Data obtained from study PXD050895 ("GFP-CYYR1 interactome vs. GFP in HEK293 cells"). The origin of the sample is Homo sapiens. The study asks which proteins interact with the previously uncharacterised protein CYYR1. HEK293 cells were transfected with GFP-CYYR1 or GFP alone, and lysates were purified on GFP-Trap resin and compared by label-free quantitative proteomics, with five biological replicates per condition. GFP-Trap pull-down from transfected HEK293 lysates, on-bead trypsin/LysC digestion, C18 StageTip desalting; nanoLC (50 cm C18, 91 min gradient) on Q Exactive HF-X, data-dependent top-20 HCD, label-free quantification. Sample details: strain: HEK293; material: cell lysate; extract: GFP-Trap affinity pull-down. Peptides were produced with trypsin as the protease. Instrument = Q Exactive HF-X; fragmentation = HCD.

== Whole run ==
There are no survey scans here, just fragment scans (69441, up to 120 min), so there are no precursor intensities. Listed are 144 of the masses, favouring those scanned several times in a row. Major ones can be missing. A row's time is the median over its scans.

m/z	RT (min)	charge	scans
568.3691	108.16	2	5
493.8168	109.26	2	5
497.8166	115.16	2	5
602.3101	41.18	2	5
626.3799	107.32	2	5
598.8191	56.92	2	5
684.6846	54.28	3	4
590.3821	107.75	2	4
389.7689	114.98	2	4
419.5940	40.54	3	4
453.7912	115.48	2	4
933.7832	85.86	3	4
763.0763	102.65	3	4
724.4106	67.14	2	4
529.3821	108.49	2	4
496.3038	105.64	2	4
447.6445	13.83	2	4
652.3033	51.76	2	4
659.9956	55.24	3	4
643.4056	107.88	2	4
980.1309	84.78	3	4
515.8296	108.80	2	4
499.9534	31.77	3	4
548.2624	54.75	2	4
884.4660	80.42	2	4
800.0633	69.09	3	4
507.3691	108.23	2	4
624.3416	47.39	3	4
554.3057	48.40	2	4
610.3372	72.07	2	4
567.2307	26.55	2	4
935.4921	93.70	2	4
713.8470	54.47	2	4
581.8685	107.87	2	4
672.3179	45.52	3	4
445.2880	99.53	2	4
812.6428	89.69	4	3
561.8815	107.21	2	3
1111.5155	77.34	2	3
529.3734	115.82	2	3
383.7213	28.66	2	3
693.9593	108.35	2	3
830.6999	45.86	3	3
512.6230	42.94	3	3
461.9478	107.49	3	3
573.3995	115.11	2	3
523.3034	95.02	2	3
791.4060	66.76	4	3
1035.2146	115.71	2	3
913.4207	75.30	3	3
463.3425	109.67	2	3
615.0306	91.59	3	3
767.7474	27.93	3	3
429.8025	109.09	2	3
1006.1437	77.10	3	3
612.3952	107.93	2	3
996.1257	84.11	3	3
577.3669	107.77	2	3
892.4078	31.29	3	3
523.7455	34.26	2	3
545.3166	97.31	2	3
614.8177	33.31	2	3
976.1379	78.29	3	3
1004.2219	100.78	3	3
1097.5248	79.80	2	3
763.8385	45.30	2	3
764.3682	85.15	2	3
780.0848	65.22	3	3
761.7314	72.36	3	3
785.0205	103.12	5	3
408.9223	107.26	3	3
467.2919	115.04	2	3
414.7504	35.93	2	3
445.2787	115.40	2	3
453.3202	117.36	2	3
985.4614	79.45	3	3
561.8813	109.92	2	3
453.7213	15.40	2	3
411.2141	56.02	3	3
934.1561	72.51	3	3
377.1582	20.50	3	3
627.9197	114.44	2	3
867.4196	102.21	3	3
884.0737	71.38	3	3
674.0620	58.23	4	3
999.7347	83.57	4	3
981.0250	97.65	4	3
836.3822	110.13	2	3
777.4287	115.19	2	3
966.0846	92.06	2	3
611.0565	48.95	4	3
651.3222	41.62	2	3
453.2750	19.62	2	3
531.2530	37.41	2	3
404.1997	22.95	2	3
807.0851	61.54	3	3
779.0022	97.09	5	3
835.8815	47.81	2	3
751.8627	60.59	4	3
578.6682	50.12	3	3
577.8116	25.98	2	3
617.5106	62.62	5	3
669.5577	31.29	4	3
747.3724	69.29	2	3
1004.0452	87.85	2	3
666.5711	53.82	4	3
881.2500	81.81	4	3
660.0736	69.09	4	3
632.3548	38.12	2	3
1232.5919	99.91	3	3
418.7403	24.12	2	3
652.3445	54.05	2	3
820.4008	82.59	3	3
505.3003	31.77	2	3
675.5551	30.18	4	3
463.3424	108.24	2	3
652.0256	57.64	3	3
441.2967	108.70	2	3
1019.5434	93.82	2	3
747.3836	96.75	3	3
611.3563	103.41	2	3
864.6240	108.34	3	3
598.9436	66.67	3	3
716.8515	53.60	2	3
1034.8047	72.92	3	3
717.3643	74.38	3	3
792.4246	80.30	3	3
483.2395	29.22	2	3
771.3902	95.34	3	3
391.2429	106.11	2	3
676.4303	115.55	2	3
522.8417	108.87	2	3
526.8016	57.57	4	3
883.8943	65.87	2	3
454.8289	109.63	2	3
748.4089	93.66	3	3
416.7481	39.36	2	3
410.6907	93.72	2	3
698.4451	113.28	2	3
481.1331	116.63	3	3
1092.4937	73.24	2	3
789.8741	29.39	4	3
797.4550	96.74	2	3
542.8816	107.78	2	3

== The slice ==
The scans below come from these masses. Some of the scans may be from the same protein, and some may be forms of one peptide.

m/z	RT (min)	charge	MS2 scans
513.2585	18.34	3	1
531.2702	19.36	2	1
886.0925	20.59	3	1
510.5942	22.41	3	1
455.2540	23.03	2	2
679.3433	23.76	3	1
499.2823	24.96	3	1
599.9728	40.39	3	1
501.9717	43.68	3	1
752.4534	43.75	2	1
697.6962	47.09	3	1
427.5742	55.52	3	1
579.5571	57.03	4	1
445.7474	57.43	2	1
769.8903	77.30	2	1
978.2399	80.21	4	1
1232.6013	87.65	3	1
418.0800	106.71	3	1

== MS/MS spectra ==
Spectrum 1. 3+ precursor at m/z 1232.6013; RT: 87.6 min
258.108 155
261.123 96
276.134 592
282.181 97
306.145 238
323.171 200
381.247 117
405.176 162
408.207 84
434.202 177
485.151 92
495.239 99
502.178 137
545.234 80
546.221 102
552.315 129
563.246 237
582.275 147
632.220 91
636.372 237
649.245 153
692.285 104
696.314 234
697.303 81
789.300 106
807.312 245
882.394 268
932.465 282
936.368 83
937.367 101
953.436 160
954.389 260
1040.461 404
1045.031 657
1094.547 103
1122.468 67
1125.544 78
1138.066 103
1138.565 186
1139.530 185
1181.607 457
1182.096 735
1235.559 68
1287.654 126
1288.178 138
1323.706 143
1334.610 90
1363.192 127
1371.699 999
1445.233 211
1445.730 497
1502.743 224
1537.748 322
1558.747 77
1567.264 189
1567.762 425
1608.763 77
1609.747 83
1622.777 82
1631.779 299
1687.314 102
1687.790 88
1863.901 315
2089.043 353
Labelled peaks:
408.207,y(4)
495.239,y(5)
582.275,y(6)
696.314,y(7)
882.394,y(8)
953.436,y(9)
1040.461,y(10)
1139.530,y(11)
1537.748,y(15)
1608.763,y(16)
1863.901,y(19)
932.465,y(19)^2
2089.043,y(21)
1045.031,y(21)^2
1094.547,y(22)^2
1138.066,y(23)^2
1181.607,y(24)^2
1287.654,y(26)^2
1371.699,y(28)^2
1445.233,y(29)^2
1502.743,y(30)^2
1567.264,y(31)^2
1631.779,y(32)^2
306.145,b(3)
434.202,b(4)
563.246,b(5)
692.285,b(6)
807.312,b(7)
954.389,b(8)
1122.468,b(10)
1235.559,b(11)
1334.610,b(12)
1558.747,y(31)-NH3^2
1622.777,y(32)-H2O^2
1687.314,y(33)-NH3^2
545.234,b(5)-H2O
546.221,b(5)-NH3
789.300,b(7)-H2O
936.368,b(8)-H2O
937.367,b(8)-NH3
1687.790,b(16)-NH3
1363.192,b(27)-H2O^2
258.108,int QE
276.134,int FQ
282.181,int PAL
381.247,int PALV
405.176,int FQE
502.178,int QEED
552.315,int PKPGTA
1138.565,y(23)^2 13C
1445.730,y(29)^2 13C
1567.762,y(31)^2 13C
Rank 1: SAFQEEDFPALVSSVPKPGTAPTSLVSAWNSSSSSK - confident

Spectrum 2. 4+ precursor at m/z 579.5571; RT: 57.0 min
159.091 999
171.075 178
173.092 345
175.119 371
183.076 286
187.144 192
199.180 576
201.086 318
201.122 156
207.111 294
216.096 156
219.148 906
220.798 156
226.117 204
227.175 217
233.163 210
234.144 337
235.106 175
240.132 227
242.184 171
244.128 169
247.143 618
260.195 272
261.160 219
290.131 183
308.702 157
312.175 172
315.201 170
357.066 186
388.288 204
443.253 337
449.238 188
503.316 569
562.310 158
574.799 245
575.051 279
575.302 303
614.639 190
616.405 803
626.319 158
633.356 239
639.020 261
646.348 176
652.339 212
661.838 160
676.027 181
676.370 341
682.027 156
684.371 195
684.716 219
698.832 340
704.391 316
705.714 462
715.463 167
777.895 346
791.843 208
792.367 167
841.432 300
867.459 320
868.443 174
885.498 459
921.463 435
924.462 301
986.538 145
Labelled peaks:
175.119,y(1)
312.175,y(2)
449.238,y(3)
562.310,y(4)
633.356,y(5)
704.391,y(6)
867.459,y(7)
921.463,y(17)^2
614.639,y(17)^3
652.339,y(18)^3
247.143,b(2)
575.302,b(11)^2
841.432,b(16)^2
868.443,b(17)-NH3^2
219.148,a(2)
574.799,precursor-H2O^4
575.051,precursor-NH3^4
Rank 1: VFLISASSKDTGQLYAALHHR picked at isotope +1 - possible; else VFLISASSKDTGQ[Deamidated]LYAALHHR - unlikely

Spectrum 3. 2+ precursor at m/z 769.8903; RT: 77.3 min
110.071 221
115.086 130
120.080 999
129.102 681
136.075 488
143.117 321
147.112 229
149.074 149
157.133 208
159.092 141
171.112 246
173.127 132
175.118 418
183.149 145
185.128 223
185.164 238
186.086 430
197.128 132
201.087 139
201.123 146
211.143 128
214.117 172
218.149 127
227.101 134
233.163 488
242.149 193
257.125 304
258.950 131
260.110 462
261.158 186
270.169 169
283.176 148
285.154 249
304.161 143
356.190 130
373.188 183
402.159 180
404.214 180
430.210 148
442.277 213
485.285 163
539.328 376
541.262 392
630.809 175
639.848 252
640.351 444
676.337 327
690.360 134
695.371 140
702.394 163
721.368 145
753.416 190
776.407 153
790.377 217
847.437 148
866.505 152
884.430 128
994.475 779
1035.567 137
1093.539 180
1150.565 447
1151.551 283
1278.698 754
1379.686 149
Labelled peaks:
175.118,y(1)
304.161,y(2)
676.337,y(5)
790.377,y(6)
994.475,y(8)
1093.539,y(9)
1150.565,y(10)
261.158,b(2)
630.809,y(11)-H2O^2
233.163,a(2)
214.117,int GVG
285.154,int QGV
373.188,int PFQ
120.080,immonium F
Rank 1: FLQGVGFNPFQER - confident

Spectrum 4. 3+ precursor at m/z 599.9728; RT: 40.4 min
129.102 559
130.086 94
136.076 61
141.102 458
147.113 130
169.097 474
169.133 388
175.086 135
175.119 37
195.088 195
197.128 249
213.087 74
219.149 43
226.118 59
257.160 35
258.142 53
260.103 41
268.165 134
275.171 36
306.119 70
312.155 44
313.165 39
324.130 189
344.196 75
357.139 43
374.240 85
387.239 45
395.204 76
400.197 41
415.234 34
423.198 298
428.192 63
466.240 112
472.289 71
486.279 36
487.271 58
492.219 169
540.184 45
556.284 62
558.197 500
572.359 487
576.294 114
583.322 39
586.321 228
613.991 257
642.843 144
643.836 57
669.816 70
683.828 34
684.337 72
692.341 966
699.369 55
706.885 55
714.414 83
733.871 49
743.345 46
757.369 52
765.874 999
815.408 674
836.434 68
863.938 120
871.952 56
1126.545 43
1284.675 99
Labelled peaks: none made
Rank 1: none found

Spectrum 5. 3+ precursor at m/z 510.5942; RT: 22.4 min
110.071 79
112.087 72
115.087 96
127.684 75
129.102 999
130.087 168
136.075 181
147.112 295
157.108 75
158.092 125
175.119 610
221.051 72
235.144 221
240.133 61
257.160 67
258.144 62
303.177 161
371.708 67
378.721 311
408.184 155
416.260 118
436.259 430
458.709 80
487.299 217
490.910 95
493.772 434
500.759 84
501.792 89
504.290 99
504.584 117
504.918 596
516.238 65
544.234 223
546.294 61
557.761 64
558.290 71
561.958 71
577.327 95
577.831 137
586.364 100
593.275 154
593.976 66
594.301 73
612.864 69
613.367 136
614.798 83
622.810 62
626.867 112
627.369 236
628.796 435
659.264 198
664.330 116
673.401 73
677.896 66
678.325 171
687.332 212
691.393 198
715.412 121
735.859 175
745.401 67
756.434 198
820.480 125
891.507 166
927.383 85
Labelled peaks:
175.119,y(1)
416.260,y(4)
487.299,y(5)
586.364,y(6)
715.412,y(7)
436.259,y(8)^2
493.772,y(9)^2
558.290,y(10)^2
622.810,y(11)^2
687.332,y(12)^2
544.234,b(4)
659.264,b(5)
408.184,b(6)^2
557.761,b(9)^2
593.275,b(10)^2
628.796,b(11)^2
678.325,b(12)^2
157.108,y(1)-H2O
158.092,y(1)-NH3
257.160,y(2)-NH3
927.383,b(7)-NH3
516.238,a(4)
504.584,precursor-H2O^3
504.918,precursor-NH3^3
112.087,immonium R-NH3
Rank 1: REEEDREVAAAVR - confident

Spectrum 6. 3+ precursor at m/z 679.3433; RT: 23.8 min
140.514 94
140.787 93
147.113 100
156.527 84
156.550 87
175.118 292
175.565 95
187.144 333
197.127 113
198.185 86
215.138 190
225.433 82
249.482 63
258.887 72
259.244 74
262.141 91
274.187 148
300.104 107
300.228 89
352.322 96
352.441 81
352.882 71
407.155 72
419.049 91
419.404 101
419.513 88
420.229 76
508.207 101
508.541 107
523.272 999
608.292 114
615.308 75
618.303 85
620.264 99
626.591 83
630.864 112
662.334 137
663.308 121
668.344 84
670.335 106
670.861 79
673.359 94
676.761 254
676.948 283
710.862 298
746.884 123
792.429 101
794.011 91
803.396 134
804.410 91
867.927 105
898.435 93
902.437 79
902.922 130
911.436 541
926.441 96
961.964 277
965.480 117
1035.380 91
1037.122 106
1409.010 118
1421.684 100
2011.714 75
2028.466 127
Labelled peaks:
175.118,y(1)
523.272,y(4)
262.141,y(4)^2
965.480,y(8)
662.334,y(11)^2
710.862,y(12)^2
803.396,y(14)^2
867.927,y(15)^2
911.436,y(16)^2
961.964,y(17)^2
215.138,b(2)
902.437,y(16)-H2O^2
902.922,y(16)-NH3^2
197.127,b(2)-H2O
187.144,a(2)
Rank 1: ITSENAPTKETNNIPNHR - confident

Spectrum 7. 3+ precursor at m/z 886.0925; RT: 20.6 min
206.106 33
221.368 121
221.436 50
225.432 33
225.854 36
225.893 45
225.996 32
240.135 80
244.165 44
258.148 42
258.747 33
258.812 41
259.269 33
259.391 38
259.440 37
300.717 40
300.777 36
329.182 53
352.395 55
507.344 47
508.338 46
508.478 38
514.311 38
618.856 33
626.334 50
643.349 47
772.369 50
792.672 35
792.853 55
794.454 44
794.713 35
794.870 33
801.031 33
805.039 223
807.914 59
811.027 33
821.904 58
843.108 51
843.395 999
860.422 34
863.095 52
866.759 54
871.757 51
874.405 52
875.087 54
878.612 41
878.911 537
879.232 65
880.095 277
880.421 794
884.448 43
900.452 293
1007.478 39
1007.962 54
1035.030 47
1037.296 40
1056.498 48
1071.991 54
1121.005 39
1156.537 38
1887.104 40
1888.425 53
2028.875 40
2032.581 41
Labelled peaks:
244.165,y(2)
514.311,y(5)
643.349,y(6)
900.452,y(8)
772.369,y(13)^2
807.914,y(14)^2
258.148,b(3)
329.182,b(4)
878.911,b(16)^2
1007.478,b(18)^2
1071.991,b(19)^2
626.334,y(6)-NH3
1056.498,y(18)-NH3^2
240.135,b(3)-H2O
880.095,precursor-H2O^3
880.421,precursor-NH3^3
Rank 1: ASVAAQQQEEARRSEDQEEGGRPK - probable

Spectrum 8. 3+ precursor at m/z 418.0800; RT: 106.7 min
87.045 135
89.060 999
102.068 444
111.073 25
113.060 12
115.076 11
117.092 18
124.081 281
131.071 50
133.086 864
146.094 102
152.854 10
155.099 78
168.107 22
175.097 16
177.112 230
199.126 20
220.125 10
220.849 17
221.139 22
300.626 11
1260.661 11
Labelled peaks: none made
Rank 1: not identified

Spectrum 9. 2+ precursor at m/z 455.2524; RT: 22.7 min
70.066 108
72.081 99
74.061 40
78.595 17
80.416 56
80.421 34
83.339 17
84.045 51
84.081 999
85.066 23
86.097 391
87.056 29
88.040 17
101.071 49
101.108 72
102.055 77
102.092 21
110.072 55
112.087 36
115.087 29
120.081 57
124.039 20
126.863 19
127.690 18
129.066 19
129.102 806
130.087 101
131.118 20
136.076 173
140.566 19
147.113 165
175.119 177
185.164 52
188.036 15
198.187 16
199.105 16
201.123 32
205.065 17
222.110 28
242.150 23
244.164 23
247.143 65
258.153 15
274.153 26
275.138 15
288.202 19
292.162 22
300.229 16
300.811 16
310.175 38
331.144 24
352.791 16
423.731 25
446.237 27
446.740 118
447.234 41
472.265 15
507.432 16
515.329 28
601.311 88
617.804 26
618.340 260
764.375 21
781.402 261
Labelled peaks:
175.119,y(1)
288.202,y(2)
515.329,y(4)
618.340,y(5)
781.402,y(6)
292.162,b(2)
601.311,y(5)-NH3
764.375,y(6)-NH3
274.153,b(2)-H2O
275.138,b(2)-NH3
101.108,a(1)
446.740,precursor-NH3^2
331.144,int CQV
72.081,immonium V
84.045,immonium Q-NH3
84.081,immonium K-NH3
86.097,immonium L/I
101.071,immonium Q
112.087,immonium R-NH3
136.076,immonium Y
Rank 1: KYCQVIR - confident

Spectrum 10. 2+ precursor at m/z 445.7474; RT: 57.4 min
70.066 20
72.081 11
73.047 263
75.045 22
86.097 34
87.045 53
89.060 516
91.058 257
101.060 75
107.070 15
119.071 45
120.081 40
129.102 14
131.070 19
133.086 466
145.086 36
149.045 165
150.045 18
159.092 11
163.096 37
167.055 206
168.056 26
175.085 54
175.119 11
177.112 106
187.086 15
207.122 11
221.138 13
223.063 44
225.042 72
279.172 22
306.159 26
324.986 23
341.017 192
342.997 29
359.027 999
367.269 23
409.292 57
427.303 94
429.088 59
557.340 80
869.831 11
Labelled peaks:
175.119,y(1)
557.340,y(5)
279.172,y(5)^2
306.159,a(2)
70.066,immonium P
86.097,immonium L/I
120.081,immonium F
159.092,immonium W
Rank 1: FWPTIAR - likely

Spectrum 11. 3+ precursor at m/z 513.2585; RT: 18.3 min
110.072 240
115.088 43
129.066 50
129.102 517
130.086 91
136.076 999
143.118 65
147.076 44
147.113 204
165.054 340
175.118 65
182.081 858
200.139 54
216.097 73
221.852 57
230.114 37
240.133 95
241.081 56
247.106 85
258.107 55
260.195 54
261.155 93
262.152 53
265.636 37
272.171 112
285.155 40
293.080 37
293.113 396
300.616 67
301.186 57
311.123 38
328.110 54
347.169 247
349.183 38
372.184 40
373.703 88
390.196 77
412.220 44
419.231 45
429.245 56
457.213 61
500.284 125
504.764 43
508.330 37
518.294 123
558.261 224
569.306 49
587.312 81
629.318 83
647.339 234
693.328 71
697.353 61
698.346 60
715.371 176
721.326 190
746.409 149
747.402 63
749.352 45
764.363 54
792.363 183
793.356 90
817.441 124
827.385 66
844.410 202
Labelled peaks:
147.113,y(1)
261.155,y(3)
390.196,y(4)
518.294,y(5)
647.339,y(6)
746.409,y(7)
373.703,y(7)^2
817.441,y(8)
129.066,b(2)
457.213,b(5)
558.261,b(6)
721.326,b(7)
792.363,b(8)
129.102,y(1)-H2O
130.086,y(1)-NH3
372.184,y(4)-H2O
500.284,y(5)-H2O
629.318,y(6)-H2O
693.328,a(7)
764.363,a(8)
136.076,immonium Y
Rank 1: GARGDTYAVEKEGGK - confident

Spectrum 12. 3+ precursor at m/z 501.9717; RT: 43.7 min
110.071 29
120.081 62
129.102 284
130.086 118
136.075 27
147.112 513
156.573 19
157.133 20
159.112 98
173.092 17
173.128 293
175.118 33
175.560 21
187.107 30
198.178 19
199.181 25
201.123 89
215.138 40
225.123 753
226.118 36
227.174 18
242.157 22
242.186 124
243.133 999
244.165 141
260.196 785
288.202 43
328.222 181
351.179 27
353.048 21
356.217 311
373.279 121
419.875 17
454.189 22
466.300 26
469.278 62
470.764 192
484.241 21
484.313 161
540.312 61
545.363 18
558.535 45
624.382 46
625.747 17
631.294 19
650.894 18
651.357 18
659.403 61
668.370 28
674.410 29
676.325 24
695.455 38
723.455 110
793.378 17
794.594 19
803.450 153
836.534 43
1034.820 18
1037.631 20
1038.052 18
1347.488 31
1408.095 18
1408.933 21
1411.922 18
Labelled peaks:
147.112,y(1)
244.165,y(2)
469.278,y(4)
540.312,y(5)
668.370,y(6)
659.403,y(12)^2
187.107,b(2)
624.382,b(6)
723.455,b(7)
836.534,b(8)
129.102,y(1)-H2O
130.086,y(1)-NH3
650.894,y(12)-NH3^2
159.112,a(2)
695.455,a(7)
Rank 1: SVLRPAVLQAPQPK - confident

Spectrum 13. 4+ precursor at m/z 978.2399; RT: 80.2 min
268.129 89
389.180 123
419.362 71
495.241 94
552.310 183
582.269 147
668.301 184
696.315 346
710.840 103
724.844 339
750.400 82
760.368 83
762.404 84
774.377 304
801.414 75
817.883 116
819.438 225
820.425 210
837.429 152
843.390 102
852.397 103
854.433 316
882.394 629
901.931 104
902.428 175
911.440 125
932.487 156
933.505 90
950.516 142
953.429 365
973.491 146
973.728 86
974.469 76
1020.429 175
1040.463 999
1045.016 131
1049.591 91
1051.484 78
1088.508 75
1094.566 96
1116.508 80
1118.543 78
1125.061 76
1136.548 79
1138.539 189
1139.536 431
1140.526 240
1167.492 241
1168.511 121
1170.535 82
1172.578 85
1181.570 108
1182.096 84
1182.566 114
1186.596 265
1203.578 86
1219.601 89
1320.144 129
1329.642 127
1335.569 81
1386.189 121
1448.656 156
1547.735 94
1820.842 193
Labelled peaks:
495.241,y(5)
582.269,y(6)
696.315,y(7)
882.394,y(8)
953.429,y(9)
1040.463,y(10)
1139.536,y(11)
1094.566,y(22)^2
1020.429,b(9)
1167.492,b(10)
668.301,b(12)^2
724.844,b(13)^2
1547.735,b(14)
774.377,b(14)^2
817.883,b(15)^2
1186.596,b(23)^2
760.368,y(15)-H2O^2
1172.578,y(24)-H2O^2
852.397,b(16)-H2O^2
901.931,b(17)-H2O^2
902.428,b(17)-NH3^2
1320.144,b(26)-H2O^2
973.491,precursor-H2O^4
973.728,precursor-NH3^4
552.310,int PKPGTA
Rank 1: GRSAFQEEDFPALVSSVPKPGTAPTSLVSAWNSSSSSK picked at isotope +1 - probable

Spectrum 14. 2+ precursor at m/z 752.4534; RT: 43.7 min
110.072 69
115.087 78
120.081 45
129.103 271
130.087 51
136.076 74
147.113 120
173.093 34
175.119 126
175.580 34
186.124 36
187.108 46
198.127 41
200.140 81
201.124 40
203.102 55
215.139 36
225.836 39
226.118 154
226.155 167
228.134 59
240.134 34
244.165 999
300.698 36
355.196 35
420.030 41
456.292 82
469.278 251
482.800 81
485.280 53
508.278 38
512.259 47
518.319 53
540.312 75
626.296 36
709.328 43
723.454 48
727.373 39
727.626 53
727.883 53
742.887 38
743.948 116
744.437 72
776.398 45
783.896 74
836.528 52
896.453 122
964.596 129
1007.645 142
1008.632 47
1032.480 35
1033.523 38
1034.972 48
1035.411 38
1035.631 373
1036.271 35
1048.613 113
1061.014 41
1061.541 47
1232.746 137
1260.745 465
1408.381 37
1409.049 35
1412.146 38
The same neutral mass as scan 12, at another charge and at about the same time. Recurring here: that scan's b(2), b(7), b(8), y(1), y(2), y(4) and y(5).
Labelled peaks:
147.113,y(1)
244.165,y(2)
469.278,y(4)
540.312,y(5)
1048.613,y(10)
187.108,b(2)
456.292,b(4)
723.454,b(7)
836.528,b(8)
964.596,b(9)
482.800,b(9)^2
1035.631,b(10)
518.319,b(10)^2
1260.745,b(12)
129.103,y(1)-H2O
130.087,y(1)-NH3
226.155,y(2)-H2O
355.196,y(3)-NH3
1232.746,a(12)
743.948,precursor-NH3^2
226.118,int PQ
Rank 1: SVLRPAVLQAPQPK - confident

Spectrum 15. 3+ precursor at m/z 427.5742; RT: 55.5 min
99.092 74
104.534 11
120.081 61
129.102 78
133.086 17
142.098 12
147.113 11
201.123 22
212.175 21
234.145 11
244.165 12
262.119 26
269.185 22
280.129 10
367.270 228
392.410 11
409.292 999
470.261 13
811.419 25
Labelled peaks:
147.113,y(1)
234.145,y(2)
811.419,y(7)
470.261,y(8)^2
129.102,y(1)-H2O
201.123,a(2)
120.081,immonium F
Rank 1: IDLKFIDTTSK - probable

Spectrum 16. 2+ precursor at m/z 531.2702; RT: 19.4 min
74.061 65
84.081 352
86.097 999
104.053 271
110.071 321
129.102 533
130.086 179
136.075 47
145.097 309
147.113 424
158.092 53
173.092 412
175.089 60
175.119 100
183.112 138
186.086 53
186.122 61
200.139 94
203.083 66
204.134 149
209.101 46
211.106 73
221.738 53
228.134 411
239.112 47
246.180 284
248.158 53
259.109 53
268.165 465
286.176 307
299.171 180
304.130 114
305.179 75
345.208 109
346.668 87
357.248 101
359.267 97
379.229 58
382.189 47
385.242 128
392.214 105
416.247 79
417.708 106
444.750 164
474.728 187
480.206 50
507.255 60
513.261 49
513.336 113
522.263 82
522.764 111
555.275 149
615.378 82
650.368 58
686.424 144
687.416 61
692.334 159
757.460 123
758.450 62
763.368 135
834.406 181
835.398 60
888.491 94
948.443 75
Labelled peaks:
147.113,y(1)
204.134,y(2)
305.179,y(3)
392.214,y(4)
555.275,y(5)
692.334,y(6)
346.668,y(6)^2
763.368,y(7)
382.189,y(7)^2
834.406,y(8)
417.708,y(8)^2
948.443,y(9)
474.728,y(9)^2
228.134,b(2)
299.171,b(3)
129.102,y(1)-H2O
130.086,y(1)-NH3
186.122,y(2)-H2O
211.106,b(2)-NH3
200.139,a(2)
522.263,precursor-H2O^2
522.764,precursor-NH3^2
158.092,int NA-CO
186.086,int NA
209.101,int AH
74.061,immonium T
84.081,immonium K-NH3
86.097,immonium L/I
110.071,immonium H
136.075,immonium Y
Rank 1: LNAAHYSTGK - confident

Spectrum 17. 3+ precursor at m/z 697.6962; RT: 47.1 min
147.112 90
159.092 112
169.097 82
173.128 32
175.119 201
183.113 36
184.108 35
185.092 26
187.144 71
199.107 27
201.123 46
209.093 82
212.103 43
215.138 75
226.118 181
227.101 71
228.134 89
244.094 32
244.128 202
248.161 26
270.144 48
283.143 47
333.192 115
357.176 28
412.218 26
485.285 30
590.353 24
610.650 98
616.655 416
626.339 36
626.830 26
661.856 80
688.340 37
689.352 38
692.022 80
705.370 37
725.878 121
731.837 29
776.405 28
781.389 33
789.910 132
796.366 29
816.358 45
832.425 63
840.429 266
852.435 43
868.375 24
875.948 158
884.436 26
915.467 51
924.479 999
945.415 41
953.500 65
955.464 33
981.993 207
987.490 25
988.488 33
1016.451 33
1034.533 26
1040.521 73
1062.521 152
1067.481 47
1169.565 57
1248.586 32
Labelled peaks:
175.119,y(1)
626.339,y(10)^2
661.856,y(11)^2
725.878,y(12)^2
789.910,y(13)^2
875.948,y(15)^2
924.479,y(16)^2
616.655,y(16)^3
981.993,y(17)^2
244.128,b(2)
412.218,b(4)
840.429,b(8)
987.490,b(9)
988.488,y(8)-NH3
781.389,y(13)-NH3^2
915.467,y(16)-H2O^2
226.118,b(2)-H2O
227.101,b(2)-NH3
692.022,precursor-NH3^3
169.097,int PA
228.134,int NL
270.144,int PAT
Rank 1: KDPATQQAFVFGQNLRDR - confident

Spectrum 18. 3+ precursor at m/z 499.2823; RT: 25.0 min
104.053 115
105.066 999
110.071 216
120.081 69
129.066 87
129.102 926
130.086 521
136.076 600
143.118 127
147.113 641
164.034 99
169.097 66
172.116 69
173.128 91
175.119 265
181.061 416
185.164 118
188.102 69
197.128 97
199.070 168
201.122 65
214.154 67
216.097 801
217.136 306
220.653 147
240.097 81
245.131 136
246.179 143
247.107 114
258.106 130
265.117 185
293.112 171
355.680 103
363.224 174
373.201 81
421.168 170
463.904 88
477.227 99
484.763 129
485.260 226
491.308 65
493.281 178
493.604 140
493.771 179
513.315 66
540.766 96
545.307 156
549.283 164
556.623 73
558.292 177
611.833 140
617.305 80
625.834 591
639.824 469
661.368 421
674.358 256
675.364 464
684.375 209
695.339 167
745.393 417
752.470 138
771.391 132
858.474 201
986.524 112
Labelled peaks:
147.113,y(1)
246.179,y(2)
363.224,y(6)^2
513.315,b(5)
771.391,b(7)
625.834,b(11)^2
675.364,b(12)^2
129.102,y(1)-H2O
130.086,y(1)-NH3
611.833,y(11)-H2O^2
661.368,y(12)-H2O^2
120.081,b(2)-NH3^2
493.281,precursor-H2O^3
493.604,precursor-NH3^3
110.071,immonium H
Rank 1: RVSAVEEVRSHVK - probable

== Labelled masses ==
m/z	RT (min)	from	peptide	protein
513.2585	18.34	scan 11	GARGDTYAVEKEGGK	KHNYN
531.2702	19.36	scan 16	LNAAHYSTGK	PPIL2
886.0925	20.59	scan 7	ASVAAQQQEEARRSEDQEEGGRPK	ZNF598
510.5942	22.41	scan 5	REEEDREVAAAVR	ZNF598
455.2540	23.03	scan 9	KYCQVIR	RPL3
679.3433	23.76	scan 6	ITSENAPTKETNNIPNHR	PLEKHA5
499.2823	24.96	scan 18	RVSAVEEVRSHVK	GGA2
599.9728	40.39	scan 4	not assigned	-
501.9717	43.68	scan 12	SVLRPAVLQAPQPK	RANBP3
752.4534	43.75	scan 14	SVLRPAVLQAPQPK	RANBP3
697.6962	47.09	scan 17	KDPATQQAFVFGQNLRDR	RANBP3
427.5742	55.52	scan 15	IDLKFIDTTSK	RPL3
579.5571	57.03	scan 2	VFLISASSKDTGQLYAALHHR picked at isotope +1 (only a guess)	RANBP3, if the peptide is right
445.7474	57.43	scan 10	FWPTIAR (uncertain)	GLDC, if the peptide is right
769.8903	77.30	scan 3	FLQGVGFNPFQER	RAD54L2
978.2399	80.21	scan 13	GRSAFQEEDFPALVSSVPKPGTAPTSLVSAWNSSSSSK picked at isotope +1	ZNF598
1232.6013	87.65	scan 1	SAFQEEDFPALVSSVPKPGTAPTSLVSAWNSSSSSK	ZNF598
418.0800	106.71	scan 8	not assigned	-

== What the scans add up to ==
- Scans 1, 5, 7 and 13: 4 peptides of E3 ubiquitin-protein ligase ZNF598 (ZNF598, Q86UK7). These scans cover residues 338-374 and 477-514 of its 904 residues.
- Scans 9 and 15: 2 peptides of Large ribosomal subunit protein uL3 (RPL3, P39023). These scans cover residues 155-161 and 363-373 of its 403 residues.
- Scans 12, 14 and 17: 2 peptides of Ran-binding protein 3 (RANBP3, Q9H6Z4). These scans cover residues 170-183 and 252-269 of its 567 residues. Scan 2 may belong here too.